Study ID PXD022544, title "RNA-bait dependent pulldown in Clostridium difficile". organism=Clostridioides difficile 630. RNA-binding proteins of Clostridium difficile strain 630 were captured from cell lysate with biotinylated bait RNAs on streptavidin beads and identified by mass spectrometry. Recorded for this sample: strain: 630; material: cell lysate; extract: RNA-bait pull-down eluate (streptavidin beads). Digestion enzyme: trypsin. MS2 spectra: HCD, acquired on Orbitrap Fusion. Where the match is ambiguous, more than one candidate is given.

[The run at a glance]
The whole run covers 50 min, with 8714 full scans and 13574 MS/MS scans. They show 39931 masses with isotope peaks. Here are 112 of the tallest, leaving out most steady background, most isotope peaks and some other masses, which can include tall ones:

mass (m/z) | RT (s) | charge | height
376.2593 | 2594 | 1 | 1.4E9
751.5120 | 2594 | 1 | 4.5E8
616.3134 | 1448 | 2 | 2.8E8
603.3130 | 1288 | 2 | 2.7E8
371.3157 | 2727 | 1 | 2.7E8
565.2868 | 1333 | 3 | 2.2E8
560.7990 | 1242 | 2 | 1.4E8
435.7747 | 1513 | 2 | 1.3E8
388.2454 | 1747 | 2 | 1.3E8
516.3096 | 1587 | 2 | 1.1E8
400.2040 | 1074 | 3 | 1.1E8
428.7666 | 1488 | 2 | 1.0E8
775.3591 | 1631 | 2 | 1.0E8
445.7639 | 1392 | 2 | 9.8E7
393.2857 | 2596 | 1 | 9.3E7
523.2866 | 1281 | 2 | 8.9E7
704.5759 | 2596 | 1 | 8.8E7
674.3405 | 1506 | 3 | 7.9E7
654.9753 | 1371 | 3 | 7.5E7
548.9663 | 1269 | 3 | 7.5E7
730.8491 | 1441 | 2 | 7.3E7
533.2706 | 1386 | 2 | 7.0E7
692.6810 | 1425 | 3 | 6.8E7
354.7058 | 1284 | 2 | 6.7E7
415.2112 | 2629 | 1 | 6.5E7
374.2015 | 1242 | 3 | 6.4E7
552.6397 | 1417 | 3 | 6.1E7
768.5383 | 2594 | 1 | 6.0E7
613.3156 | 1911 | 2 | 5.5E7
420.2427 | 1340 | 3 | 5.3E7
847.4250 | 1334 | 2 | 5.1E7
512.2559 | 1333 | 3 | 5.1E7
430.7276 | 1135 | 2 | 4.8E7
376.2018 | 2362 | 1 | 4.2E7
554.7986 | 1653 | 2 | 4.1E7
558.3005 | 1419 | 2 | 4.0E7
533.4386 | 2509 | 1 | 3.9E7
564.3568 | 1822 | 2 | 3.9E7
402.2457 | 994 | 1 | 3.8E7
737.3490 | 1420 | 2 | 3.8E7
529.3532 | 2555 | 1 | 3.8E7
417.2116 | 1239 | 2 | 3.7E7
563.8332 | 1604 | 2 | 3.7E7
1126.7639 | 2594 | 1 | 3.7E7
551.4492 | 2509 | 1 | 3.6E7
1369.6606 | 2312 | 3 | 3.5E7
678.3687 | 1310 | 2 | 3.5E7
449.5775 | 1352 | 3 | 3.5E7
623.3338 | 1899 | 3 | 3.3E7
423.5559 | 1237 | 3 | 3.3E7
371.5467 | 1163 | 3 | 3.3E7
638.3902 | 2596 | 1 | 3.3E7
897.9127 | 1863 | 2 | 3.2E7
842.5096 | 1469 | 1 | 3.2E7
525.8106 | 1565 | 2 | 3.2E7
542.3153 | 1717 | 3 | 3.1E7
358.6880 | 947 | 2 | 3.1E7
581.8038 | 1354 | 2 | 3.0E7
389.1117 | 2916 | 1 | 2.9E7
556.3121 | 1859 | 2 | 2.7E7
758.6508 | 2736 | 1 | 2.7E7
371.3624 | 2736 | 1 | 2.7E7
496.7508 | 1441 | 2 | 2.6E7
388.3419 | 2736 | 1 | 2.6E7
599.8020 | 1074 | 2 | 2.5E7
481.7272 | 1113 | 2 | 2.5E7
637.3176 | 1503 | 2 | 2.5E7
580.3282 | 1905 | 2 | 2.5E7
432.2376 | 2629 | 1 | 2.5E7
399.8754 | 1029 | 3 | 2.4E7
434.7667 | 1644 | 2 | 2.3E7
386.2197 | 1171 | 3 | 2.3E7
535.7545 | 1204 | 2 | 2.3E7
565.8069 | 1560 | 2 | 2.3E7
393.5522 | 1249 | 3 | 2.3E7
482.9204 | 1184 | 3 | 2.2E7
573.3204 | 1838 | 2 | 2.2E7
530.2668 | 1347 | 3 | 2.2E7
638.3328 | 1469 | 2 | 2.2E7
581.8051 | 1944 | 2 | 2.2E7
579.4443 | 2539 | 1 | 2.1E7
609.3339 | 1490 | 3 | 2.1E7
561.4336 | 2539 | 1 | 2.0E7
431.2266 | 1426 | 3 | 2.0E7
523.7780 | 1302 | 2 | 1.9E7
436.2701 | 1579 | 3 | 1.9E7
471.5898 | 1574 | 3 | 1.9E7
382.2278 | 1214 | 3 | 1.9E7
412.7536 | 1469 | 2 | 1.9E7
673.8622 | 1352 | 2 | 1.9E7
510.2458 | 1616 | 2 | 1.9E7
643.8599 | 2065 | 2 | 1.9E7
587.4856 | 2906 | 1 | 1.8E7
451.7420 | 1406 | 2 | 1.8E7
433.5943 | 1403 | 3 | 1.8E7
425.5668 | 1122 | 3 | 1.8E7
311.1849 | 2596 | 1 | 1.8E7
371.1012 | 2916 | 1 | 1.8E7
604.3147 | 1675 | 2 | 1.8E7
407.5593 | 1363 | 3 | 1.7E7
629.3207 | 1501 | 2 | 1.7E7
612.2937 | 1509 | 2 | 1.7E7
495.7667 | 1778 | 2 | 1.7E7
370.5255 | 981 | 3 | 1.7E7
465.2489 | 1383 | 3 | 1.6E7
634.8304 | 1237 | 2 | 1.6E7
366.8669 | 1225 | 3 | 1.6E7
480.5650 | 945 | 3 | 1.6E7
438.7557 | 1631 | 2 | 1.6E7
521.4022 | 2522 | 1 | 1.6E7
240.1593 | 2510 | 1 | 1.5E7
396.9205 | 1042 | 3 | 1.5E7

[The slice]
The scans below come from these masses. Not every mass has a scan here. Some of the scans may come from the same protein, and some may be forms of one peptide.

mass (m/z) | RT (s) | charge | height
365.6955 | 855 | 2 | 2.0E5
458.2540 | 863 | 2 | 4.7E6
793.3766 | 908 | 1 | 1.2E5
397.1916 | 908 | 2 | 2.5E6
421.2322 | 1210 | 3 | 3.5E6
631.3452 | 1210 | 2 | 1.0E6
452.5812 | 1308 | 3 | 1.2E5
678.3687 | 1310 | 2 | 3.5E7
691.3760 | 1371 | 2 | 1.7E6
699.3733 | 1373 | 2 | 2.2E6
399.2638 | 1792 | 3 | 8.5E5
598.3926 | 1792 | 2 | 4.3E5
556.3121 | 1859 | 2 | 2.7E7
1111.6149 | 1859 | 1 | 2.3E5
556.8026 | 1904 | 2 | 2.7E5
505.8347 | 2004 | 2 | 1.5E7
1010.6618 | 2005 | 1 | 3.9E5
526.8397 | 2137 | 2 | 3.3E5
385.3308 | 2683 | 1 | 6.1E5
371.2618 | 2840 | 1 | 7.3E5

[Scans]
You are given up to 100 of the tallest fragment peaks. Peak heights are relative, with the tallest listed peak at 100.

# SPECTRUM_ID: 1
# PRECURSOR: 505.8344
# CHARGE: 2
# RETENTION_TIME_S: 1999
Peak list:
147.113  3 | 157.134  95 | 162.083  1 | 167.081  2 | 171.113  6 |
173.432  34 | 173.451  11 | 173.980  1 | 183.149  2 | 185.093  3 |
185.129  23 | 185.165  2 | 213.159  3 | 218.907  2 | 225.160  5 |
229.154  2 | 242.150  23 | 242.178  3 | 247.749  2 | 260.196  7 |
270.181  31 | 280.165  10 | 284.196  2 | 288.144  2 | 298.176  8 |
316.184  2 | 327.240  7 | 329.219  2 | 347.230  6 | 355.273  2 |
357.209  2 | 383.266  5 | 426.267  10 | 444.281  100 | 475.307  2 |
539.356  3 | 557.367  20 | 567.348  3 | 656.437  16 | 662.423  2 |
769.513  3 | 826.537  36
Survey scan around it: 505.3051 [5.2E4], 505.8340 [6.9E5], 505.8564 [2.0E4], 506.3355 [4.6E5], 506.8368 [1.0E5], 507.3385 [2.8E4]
Ion assignments: y1 = 147.113 | y2 = 260.196 | y3 = 347.230 | y4 = 444.281 | y5 = 557.367 | y6 = 656.437 | y7 = 769.513 | y8 = 826.537 | b2 = 185.129 | b3 = 242.150 | y3-H2O = 329.219 | y4-H2O = 426.267 | y5-H2O = 539.356 | y5-H2O++ = 270.181 | a2 = 157.134 | int(PS-H2O) = 167.081 | int(IG) = 171.113 | int(PS) = 185.093 | int(LV-CO) = 185.165 | int(LV) = 213.159 | int(IPS-H2O) = 280.165 | int(IGL) = 284.196 | int(IPS) = 298.176 | int(IGLV) = 383.266
Suggested sequence: AIGLVIPSLK
Estimated confidence: very strong, 99%
Source protein: Glyceraldehyde-3-phosphate dehydrogenase (gapA, Q181T9)

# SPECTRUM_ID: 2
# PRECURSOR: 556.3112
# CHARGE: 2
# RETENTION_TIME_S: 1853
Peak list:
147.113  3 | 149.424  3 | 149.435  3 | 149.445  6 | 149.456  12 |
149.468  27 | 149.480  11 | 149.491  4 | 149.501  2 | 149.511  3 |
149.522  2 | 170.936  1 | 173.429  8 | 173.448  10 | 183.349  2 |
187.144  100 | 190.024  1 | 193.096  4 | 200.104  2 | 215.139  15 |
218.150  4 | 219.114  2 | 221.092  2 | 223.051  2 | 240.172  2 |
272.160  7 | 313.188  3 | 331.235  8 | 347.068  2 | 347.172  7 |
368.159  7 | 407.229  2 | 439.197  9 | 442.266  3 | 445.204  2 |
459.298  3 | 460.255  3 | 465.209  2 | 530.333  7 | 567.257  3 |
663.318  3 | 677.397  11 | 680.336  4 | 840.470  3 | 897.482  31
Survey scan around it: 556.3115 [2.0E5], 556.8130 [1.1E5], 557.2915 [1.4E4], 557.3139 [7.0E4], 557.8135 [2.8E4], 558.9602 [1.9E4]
Ion assignments: y1 = 147.113 | y2 = 218.150 | y3 = 331.235 | y4 = 459.298 | y5 = 530.333 | y6 = 677.397 | y7 = 840.470 | y8 = 897.482 | b2 = 215.139 | b3 = 272.160 | y4-NH3 = 442.266 | a2 = 187.144 | int(GY-CO) = 193.096 | int(AQ) = 200.104 | int(FA) = 219.114 | int(GY) = 221.092 | int(AQL) = 313.188 | int(FAQ) = 347.172 | int(GYF) = 368.159 | int(GYFA) = 439.197 | int(FAQL) = 460.255
Suggested sequence: TLGYFAQLAK
Estimated confidence: very strong, 99%
Source protein: Glyceraldehyde-3-phosphate dehydrogenase (gapA, Q181T9)

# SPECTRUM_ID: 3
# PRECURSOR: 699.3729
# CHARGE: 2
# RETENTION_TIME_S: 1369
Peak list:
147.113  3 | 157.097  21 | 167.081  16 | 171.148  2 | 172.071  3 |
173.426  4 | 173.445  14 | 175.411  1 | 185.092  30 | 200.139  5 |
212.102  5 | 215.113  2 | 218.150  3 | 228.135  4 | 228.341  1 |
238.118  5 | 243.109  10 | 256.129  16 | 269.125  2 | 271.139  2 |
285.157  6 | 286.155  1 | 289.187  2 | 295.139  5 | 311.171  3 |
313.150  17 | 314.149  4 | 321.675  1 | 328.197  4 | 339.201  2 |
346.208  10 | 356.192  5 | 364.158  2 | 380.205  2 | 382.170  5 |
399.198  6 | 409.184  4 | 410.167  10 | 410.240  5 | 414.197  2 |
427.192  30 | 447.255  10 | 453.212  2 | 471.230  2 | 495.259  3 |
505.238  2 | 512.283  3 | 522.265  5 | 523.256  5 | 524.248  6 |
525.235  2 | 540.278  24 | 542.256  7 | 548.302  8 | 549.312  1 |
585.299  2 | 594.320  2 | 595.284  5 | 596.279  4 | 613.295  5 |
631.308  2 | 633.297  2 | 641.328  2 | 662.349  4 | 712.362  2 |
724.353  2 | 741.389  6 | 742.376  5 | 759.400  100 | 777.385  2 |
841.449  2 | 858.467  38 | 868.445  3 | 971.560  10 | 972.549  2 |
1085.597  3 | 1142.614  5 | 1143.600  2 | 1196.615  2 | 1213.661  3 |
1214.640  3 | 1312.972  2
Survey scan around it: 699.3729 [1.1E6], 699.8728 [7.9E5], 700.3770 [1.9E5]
Ion assignments: y1 = 147.113 | y2 = 218.150 | y3 = 289.187 | y4 = 346.208 | y5 = 447.255 | y6 = 548.302 | y7 = 662.349 | y8 = 759.400 | y8++ = 380.205 | y9 = 858.467 | y10 = 971.560 | y11 = 1085.597 | y12 = 1142.614 | y13 = 1213.661 | b2 = 185.092 | b3 = 256.129 | b4 = 313.150 | b5 = 427.192 | b6 = 540.278 | y2-H2O = 200.139 | y4-H2O = 328.197 | y8-H2O = 741.389 | y8-NH3 = 742.376 | y9-NH3 = 841.449 | y13-NH3 = 1196.615 | b2-H2O = 167.081 | b3-H2O = 238.118 | b4-H2O = 295.139 | b5-H2O = 409.184 | b5-NH3 = 410.167 | b6-H2O = 522.265 | b6-NH3 = 523.256 | a2 = 157.097 | a3 = 228.135 | a4 = 285.157 | a5 = 399.198 | a6 = 512.283 | int(GN) = 172.071 | int(PN) = 212.102 | int(AGN) = 243.109 | int(VPN) = 311.171 | int(AGNI) = 356.192 | int(PNTT) = 414.197 | int(PNTTGA) = 542.256
Suggested sequence: (+42.01)-AAAGNIVPNTTGAAK
Estimated confidence: moderate, 70%
Source protein: Glyceraldehyde-3-phosphate dehydrogenase (gapA, Q181T9), if the peptide is right

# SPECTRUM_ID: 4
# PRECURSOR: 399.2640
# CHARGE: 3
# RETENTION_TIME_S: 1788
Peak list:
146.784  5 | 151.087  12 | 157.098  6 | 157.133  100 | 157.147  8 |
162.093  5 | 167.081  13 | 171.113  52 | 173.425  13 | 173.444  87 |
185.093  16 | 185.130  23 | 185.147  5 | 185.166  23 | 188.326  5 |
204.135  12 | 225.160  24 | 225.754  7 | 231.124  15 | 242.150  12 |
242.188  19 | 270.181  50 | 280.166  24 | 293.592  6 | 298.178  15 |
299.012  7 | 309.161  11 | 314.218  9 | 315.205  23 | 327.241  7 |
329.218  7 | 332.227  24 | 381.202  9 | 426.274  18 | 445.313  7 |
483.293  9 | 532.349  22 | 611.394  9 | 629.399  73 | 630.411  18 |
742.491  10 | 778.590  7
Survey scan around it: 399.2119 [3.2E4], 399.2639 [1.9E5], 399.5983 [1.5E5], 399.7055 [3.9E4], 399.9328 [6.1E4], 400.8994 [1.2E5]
Relative to scan 1, the neutral mass is about 185.12 Da heavier. The peaks in common include that scan's b2 and b3. Moved by the same mass: scan 1's y1 to 332.227 (y3 here), y2 to 445.313 (y4 here), y3 to 532.349 (y5 here), y4 to 629.399 (y6 here), y5 to 742.491 (y7 here).
Ion assignments: y2 = 204.135 | y3 = 332.227 | y4 = 445.313 | y5 = 532.349 | y6 = 629.399 | y6++ = 315.205 | y7 = 742.491 | b2 = 185.130 | b3 = 242.150 | y3-H2O = 314.218 | y6-H2O = 611.394 | a2 = 157.133 | int(GLV) = 270.181 | int(IPS-H2O) = 280.166 | int(IPS) = 298.178 | int(SLK) = 329.218 | int(PSLK) = 426.274 | int(PSLKG) = 483.293
Suggested sequence: AIGLVIPSLKGK
Estimated confidence: very strong, 99%
Source protein: Glyceraldehyde-3-phosphate dehydrogenase (gapA, Q181T9)

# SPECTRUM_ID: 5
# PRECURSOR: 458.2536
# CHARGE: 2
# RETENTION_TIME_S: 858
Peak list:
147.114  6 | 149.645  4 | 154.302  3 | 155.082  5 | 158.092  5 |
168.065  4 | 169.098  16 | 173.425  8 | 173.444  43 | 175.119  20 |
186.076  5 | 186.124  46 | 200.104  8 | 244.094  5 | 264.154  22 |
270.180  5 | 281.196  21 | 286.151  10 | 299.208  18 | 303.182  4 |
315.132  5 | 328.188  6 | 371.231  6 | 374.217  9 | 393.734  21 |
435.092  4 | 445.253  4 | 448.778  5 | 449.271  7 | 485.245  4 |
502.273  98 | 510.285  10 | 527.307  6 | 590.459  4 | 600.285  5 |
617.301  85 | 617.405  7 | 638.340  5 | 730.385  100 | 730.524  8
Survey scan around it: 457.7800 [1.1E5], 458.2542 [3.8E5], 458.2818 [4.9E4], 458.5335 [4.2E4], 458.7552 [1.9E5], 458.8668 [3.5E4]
Ion assignments: y1 = 175.119 | y2 = 303.182 | y3 = 374.217 | y4 = 445.253 | y5 = 502.273 | y6 = 617.301 | y7 = 730.385 | b2 = 186.124 | b3 = 299.208 | y1-NH3 = 158.092 | y2-NH3 = 286.151 | y5-NH3 = 485.245 | b2-NH3 = 169.098 | b3-H2O = 281.196 | int(AQ) = 200.104 | int(DGA) = 244.094 | int(DGAA) = 315.132
Suggested sequence: GKLDGAAQR
Estimated confidence: very strong, 99%
Source protein: Glyceraldehyde-3-phosphate dehydrogenase (gapA, Q181T9)

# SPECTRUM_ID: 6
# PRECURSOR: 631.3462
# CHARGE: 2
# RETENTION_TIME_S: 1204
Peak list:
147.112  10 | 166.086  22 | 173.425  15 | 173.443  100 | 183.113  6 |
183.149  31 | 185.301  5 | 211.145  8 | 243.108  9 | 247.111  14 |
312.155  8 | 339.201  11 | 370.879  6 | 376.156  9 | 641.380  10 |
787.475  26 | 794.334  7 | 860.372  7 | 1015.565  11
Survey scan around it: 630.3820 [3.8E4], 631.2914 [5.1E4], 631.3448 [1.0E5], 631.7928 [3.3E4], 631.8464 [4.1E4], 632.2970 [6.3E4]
Ion assignments: y1 = 147.112 | y7 = 787.475 | y9 = 1015.565 | b2 = 247.111 | b3 = 376.156 | b2-CH4SO = 183.113 | b3-CH4SO = 312.155
Suggested sequence: VM(+15.99)EVDGKQLVK
Estimated confidence: strong, 90%
Source protein: Glyceraldehyde-3-phosphate dehydrogenase (gapA, Q181T9)

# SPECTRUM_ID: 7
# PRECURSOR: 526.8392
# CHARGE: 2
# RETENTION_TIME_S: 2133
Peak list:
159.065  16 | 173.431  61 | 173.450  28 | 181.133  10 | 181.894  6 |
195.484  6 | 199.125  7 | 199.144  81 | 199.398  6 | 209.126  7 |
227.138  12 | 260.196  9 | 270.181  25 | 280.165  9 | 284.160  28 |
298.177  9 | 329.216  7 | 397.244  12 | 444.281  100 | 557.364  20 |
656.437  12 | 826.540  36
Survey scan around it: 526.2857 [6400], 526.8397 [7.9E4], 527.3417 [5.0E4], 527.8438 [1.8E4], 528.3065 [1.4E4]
Against scan 1, the neutral mass is about 42.01 Da heavier. Shared peaks include scan 1's y2, y4, y5, y6 and y8. Shifted by that mass: that scan's b2 to 227.138, b3 to 284.160.
Ion assignments: y2 = 260.196 | y4 = 444.281 | y5 = 557.364 | y6 = 656.437 | y8 = 826.540 | b2 = 227.138 | b3 = 284.160 | b4 = 397.244 | y3-H2O = 329.216 | y5-H2O++ = 270.181 | b2-H2O = 209.126 | a2 = 199.144 | int(IPS-H2O) = 280.165 | int(IPS) = 298.177
Suggested sequence: (+42.01)-AIGLVIPSLK
Estimated confidence: moderate, 80%
Source protein: Glyceraldehyde-3-phosphate dehydrogenase (gapA, Q181T9), if the peptide is right

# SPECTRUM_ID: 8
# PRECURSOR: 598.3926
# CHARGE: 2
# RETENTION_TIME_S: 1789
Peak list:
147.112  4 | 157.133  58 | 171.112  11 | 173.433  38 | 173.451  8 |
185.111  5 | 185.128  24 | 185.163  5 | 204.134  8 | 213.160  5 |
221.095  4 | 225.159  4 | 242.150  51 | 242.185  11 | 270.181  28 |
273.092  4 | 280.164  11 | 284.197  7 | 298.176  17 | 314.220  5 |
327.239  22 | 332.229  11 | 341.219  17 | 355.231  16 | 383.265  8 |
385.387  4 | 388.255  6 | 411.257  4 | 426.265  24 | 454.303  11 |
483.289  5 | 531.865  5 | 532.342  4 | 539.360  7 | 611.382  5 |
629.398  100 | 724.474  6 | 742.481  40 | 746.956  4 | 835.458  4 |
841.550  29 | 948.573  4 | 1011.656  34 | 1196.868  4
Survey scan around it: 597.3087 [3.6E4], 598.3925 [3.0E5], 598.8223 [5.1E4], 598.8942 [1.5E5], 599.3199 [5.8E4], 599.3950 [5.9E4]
The same neutral mass as scan 4, in a different charge state and at about the same time. Shared peaks include that scan's b2, b3, y2, y3, y5, y6 and y7.
Ion assignments: y1 = 147.112 | y2 = 204.134 | y3 = 332.229 | y5 = 532.342 | y6 = 629.398 | y7 = 742.481 | y8 = 841.550 | y10 = 1011.656 | b2 = 185.128 | b3 = 242.150 | b4 = 355.231 | b5 = 454.303 | y3-H2O = 314.220 | y6-H2O = 611.382 | y7-H2O = 724.474 | a2 = 157.133 | a4 = 327.239 | int(IG) = 171.112 | int(LV-CO) = 185.163 | int(LV) = 213.160 | int(LK) = 242.185 | int(GLV) = 270.181 | int(IPS-H2O) = 280.164 | int(IGL) = 284.197 | int(IPS) = 298.176 | int(IGLV) = 383.265 | int(IPSL) = 411.257 | int(PSLKG) = 483.289
Suggested sequence: AIGLVIPSLKGK
Estimated confidence: very strong, 99%
Source protein: Glyceraldehyde-3-phosphate dehydrogenase (gapA, Q181T9)

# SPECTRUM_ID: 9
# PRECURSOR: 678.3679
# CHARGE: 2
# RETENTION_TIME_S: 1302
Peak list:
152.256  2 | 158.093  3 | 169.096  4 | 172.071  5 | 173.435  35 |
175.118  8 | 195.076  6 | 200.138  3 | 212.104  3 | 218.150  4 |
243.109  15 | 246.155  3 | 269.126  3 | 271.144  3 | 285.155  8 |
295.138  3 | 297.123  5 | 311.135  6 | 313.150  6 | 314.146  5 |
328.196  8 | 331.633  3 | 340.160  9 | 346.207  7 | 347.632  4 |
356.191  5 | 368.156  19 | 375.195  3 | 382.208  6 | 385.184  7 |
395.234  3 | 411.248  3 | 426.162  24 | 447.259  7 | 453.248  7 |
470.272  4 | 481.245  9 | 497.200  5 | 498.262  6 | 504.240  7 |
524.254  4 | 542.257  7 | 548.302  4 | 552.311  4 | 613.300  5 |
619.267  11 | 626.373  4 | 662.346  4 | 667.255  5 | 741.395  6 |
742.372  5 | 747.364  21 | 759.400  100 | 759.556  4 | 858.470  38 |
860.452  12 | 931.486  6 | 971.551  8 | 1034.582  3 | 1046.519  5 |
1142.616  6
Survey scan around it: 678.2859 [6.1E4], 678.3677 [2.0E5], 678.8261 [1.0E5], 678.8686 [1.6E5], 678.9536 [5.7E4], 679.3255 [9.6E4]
Ion assignments: y2 = 218.150 | y4 = 346.207 | y5 = 447.259 | y6 = 548.302 | y7 = 662.346 | y8 = 759.400 | y9 = 858.470 | y10 = 971.551 | y12 = 1142.616 | b4 = 271.144 | b5 = 385.184 | b6 = 498.262 | y2-H2O = 200.138 | y4-H2O = 328.196 | y8-H2O = 741.395 | y8-NH3 = 742.372 | b5-NH3 = 368.156 | b6-NH3 = 481.245 | a6 = 470.272 | int(GN) = 172.071 | int(PN) = 212.104 | int(AGN) = 243.109 | int(GNI) = 285.155 | int(PNT-H2O) = 295.138 | int(PNT) = 313.150 | int(AAGN) = 314.146 | int(AGNI) = 356.191 | int(PNTTGA) = 542.257
Suggested sequence: AAAGNIVPNTTGAAK
Estimated confidence: very strong, 99%
Source protein: Glyceraldehyde-3-phosphate dehydrogenase (gapA, Q181T9)

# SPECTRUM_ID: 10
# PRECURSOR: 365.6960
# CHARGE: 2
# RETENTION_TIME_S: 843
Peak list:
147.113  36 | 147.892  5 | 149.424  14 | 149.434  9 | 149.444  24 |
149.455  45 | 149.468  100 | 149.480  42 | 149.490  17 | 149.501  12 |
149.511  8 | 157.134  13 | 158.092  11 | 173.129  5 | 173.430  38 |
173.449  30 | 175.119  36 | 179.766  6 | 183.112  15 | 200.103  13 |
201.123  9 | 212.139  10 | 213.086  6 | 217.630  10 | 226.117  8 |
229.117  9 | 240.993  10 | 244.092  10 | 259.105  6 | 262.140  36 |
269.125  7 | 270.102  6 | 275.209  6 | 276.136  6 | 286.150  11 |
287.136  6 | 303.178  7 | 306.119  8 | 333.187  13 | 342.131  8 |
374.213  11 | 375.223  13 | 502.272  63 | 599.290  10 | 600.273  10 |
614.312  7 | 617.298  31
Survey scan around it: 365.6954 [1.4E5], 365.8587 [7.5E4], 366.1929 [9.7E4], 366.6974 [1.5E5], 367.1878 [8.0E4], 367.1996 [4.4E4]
Compared with scan 5, the neutral mass is about 185.12 Da lighter. Recurring here: scan 5's y1, y2, y3, y5 and y6.
Ion assignments: y1 = 175.119 | y2 = 303.178 | y3 = 374.213 | y5 = 502.272 | y6 = 617.298 | b2 = 229.117 | y1-NH3 = 158.092 | y2-NH3 = 286.150 | y6-H2O = 599.290 | y6-NH3 = 600.273 | a2 = 201.123 | int(GAA) = 200.103 | int(DGA) = 244.092
Suggested sequence: LDGAAQR
Estimated confidence: very strong, 98%
Source protein: Glyceraldehyde-3-phosphate dehydrogenase (gapA, Q181T9)

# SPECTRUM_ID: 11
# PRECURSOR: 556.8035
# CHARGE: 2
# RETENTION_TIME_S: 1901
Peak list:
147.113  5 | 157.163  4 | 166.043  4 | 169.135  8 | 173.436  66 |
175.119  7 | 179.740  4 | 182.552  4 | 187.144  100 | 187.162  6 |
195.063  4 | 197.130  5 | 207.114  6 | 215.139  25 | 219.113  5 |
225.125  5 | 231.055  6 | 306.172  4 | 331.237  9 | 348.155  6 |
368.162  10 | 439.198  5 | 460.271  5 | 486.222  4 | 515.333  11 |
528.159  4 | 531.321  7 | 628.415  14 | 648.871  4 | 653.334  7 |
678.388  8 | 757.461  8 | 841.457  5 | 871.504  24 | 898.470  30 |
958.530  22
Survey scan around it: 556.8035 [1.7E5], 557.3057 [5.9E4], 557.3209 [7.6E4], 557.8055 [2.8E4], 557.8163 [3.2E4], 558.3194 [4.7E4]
Relative to scan 2, the neutral mass is about 0.98 Da heavier. Recurring here: that scan's b2, y1 and y3. Shifted by that mass: that scan's y4 to 460.271, y5 to 531.321, y6 to 678.388, y7 to 841.457, y8 to 898.470.
Ion assignments: y1 = 147.113 | y3 = 331.237 | y4 = 460.271 | y5 = 531.321 | y6 = 678.388 | y7 = 841.457 | y8 = 898.470 | b2 = 215.139 | b6 = 653.334 | b2-H2O = 197.130 | a2 = 187.144 | int(FA) = 219.113 | int(FAQ(+0.98)) = 348.155 | int(GYF) = 368.162 | int(GYFA) = 439.198
Suggested sequence: TLGYFAQ(+0.98)LAK
Estimated confidence: very strong, 99%
Source protein: Glyceraldehyde-3-phosphate dehydrogenase (gapA, Q181T9)

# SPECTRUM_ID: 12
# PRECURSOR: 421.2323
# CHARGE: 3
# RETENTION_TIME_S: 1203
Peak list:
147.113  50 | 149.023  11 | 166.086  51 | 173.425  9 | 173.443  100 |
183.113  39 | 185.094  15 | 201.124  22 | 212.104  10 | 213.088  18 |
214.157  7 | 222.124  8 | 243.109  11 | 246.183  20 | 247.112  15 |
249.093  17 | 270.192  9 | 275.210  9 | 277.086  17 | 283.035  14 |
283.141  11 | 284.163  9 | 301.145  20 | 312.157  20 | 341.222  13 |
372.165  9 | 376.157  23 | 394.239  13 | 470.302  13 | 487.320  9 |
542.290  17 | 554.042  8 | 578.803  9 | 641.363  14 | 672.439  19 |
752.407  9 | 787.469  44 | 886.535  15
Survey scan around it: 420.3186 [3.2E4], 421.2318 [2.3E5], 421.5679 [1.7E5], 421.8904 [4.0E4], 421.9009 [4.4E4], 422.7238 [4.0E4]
The same neutral mass as scan 6, in a different charge state and at about the same time. The peaks in common include scan 6's b2, b3, y1 and y7.
Ion assignments: y1 = 147.113 | y2 = 246.183 | y4 = 487.320 | y6 = 672.439 | y7 = 787.469 | y7++ = 394.239 | y8 = 886.535 | b2 = 247.112 | b3 = 376.157 | y4-NH3 = 470.302 | b2-CH4SO = 183.113 | b3-CH4SO = 312.157 | int(QLV) = 341.222
Suggested sequence: VM(+15.99)EVDGKQLVK
Estimated confidence: very strong, 99%
Source protein: Glyceraldehyde-3-phosphate dehydrogenase (gapA, Q181T9)

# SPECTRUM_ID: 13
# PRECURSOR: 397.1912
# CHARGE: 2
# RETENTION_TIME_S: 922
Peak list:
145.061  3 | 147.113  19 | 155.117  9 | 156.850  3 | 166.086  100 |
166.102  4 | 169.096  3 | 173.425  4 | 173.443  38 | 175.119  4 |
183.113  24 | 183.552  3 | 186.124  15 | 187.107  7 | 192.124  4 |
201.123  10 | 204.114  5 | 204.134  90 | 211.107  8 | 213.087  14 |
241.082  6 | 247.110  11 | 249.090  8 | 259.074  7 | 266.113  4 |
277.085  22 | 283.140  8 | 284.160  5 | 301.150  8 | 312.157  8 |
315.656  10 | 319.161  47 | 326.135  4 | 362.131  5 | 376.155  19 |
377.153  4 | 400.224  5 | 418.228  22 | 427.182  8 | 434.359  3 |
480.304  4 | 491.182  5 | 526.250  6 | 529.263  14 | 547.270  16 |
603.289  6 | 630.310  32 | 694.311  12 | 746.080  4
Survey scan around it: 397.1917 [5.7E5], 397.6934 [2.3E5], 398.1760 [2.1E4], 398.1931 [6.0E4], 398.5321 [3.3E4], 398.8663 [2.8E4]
Relative to scan 12, the neutral mass is about 468.31 Da lighter. Recurring here: scan 12's b2, b3 and y1. Moved by the same mass: scan 12's y6 to 204.134 (y2 here), y7 to 319.161 (y3 here), y8 to 418.228 (y4 here).
Ion assignments: y1 = 147.113 | y2 = 204.134 | y3 = 319.161 | y4 = 418.228 | y5 = 547.270 | y6 = 694.311 | b2 = 247.110 | b3 = 376.155 | y2-H2O = 186.124 | y2-NH3 = 187.107 | y3-H2O = 301.150 | y4-H2O = 400.224 | y5-H2O = 529.263 | y6-CH4SO = 630.310 | b2-CH4SO = 183.113 | b3-CH4SO = 312.157 | b5-CH4SO = 526.250 | int(M(+15.99)EVD) = 491.182
Suggested sequence: VM(+15.99)EVDGK
Estimated confidence: very strong, 99%
Source protein: Glyceraldehyde-3-phosphate dehydrogenase (gapA, Q181T9)

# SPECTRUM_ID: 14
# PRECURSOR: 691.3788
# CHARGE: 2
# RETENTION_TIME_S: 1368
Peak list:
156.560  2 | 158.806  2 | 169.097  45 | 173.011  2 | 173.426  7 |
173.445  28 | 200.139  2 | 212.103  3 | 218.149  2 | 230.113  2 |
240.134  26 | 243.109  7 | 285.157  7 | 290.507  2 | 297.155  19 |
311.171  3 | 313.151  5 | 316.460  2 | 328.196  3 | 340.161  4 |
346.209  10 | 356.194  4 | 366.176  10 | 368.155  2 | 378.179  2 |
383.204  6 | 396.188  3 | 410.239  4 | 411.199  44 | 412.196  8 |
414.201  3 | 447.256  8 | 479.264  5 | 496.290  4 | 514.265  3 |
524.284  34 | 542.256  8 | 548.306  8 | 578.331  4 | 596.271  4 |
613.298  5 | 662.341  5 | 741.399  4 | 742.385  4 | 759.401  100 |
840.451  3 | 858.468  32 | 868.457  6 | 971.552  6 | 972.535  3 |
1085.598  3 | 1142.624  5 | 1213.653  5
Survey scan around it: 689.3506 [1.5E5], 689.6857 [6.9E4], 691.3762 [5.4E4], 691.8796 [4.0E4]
Compared with scan 9, this peptide measures about 26.02 Da heavier. Shared peaks include scan 9's y4, y5, y6, y7, y8, y9, y10 and y12. Shifted by that mass: scan 9's b5 to 411.199, b6 to 524.284.
Ion assignments: y2 = 218.149 | y4 = 346.209 | y5 = 447.256 | y6 = 548.306 | y7 = 662.341 | y8 = 759.401 | y9 = 858.468 | y10 = 971.552 | y11 = 1085.598 | y12 = 1142.624 | y13 = 1213.653 | b2 = 169.097 | b3 = 240.134 | b4 = 297.155 | b5 = 411.199 | b6 = 524.284 | y2-H2O = 200.139 | y4-H2O = 328.196 | y9-H2O = 840.451 | a5 = 383.204 | a6 = 496.290 | int(PN) = 212.103 | int(TGA) = 230.113 | int(AGN) = 243.109 | int(GNI) = 285.157 | int(VPN) = 311.171 | int(PNT) = 313.151 | int(AGNI) = 356.194 | int(PNTT) = 414.201 | int(PNTTGA) = 542.256
Suggested sequence: (+26.02)-AAAGNIVPNTTGAAK
Estimated confidence: strong, 90%
Source protein: Glyceraldehyde-3-phosphate dehydrogenase (gapA, Q181T9)

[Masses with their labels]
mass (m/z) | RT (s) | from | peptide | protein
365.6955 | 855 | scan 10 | LDGAAQR | gapA
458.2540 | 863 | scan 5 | GKLDGAAQR | gapA
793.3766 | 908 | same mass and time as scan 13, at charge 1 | VM(+15.99)EVDGK | gapA
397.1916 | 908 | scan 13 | VM(+15.99)EVDGK | gapA
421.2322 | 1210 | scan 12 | VM(+15.99)EVDGKQLVK | gapA
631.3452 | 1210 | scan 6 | VM(+15.99)EVDGKQLVK | gapA
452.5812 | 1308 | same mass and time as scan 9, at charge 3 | AAAGNIVPNTTGAAK | gapA
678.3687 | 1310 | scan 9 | AAAGNIVPNTTGAAK | gapA
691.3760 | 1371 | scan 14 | (+26.02)-AAAGNIVPNTTGAAK | gapA
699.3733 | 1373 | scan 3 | (+42.01)-AAAGNIVPNTTGAAK (uncertain) | gapA, if the peptide is right
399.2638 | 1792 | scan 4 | AIGLVIPSLKGK | gapA
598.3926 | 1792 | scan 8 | AIGLVIPSLKGK | gapA
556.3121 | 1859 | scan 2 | TLGYFAQLAK | gapA
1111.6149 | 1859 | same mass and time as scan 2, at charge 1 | TLGYFAQLAK | gapA
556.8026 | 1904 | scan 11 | TLGYFAQ(+0.98)LAK | gapA
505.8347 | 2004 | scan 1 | AIGLVIPSLK | gapA
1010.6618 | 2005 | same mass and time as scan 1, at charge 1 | AIGLVIPSLK | gapA
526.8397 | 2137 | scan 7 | (+42.01)-AIGLVIPSLK (uncertain) | gapA, if the peptide is right
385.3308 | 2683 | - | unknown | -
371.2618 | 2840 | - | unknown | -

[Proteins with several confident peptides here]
- Scans 1, 2, 4, 5, 6, 8, 9, 10, 11, 12, 13 and 14: 8 peptides of Glyceraldehyde-3-phosphate dehydrogenase (gapA, Q181T9). These scans cover residues 201-234, 298-308 and 326-335 of its 335 residues. Scans 3 and 7 may belong here too.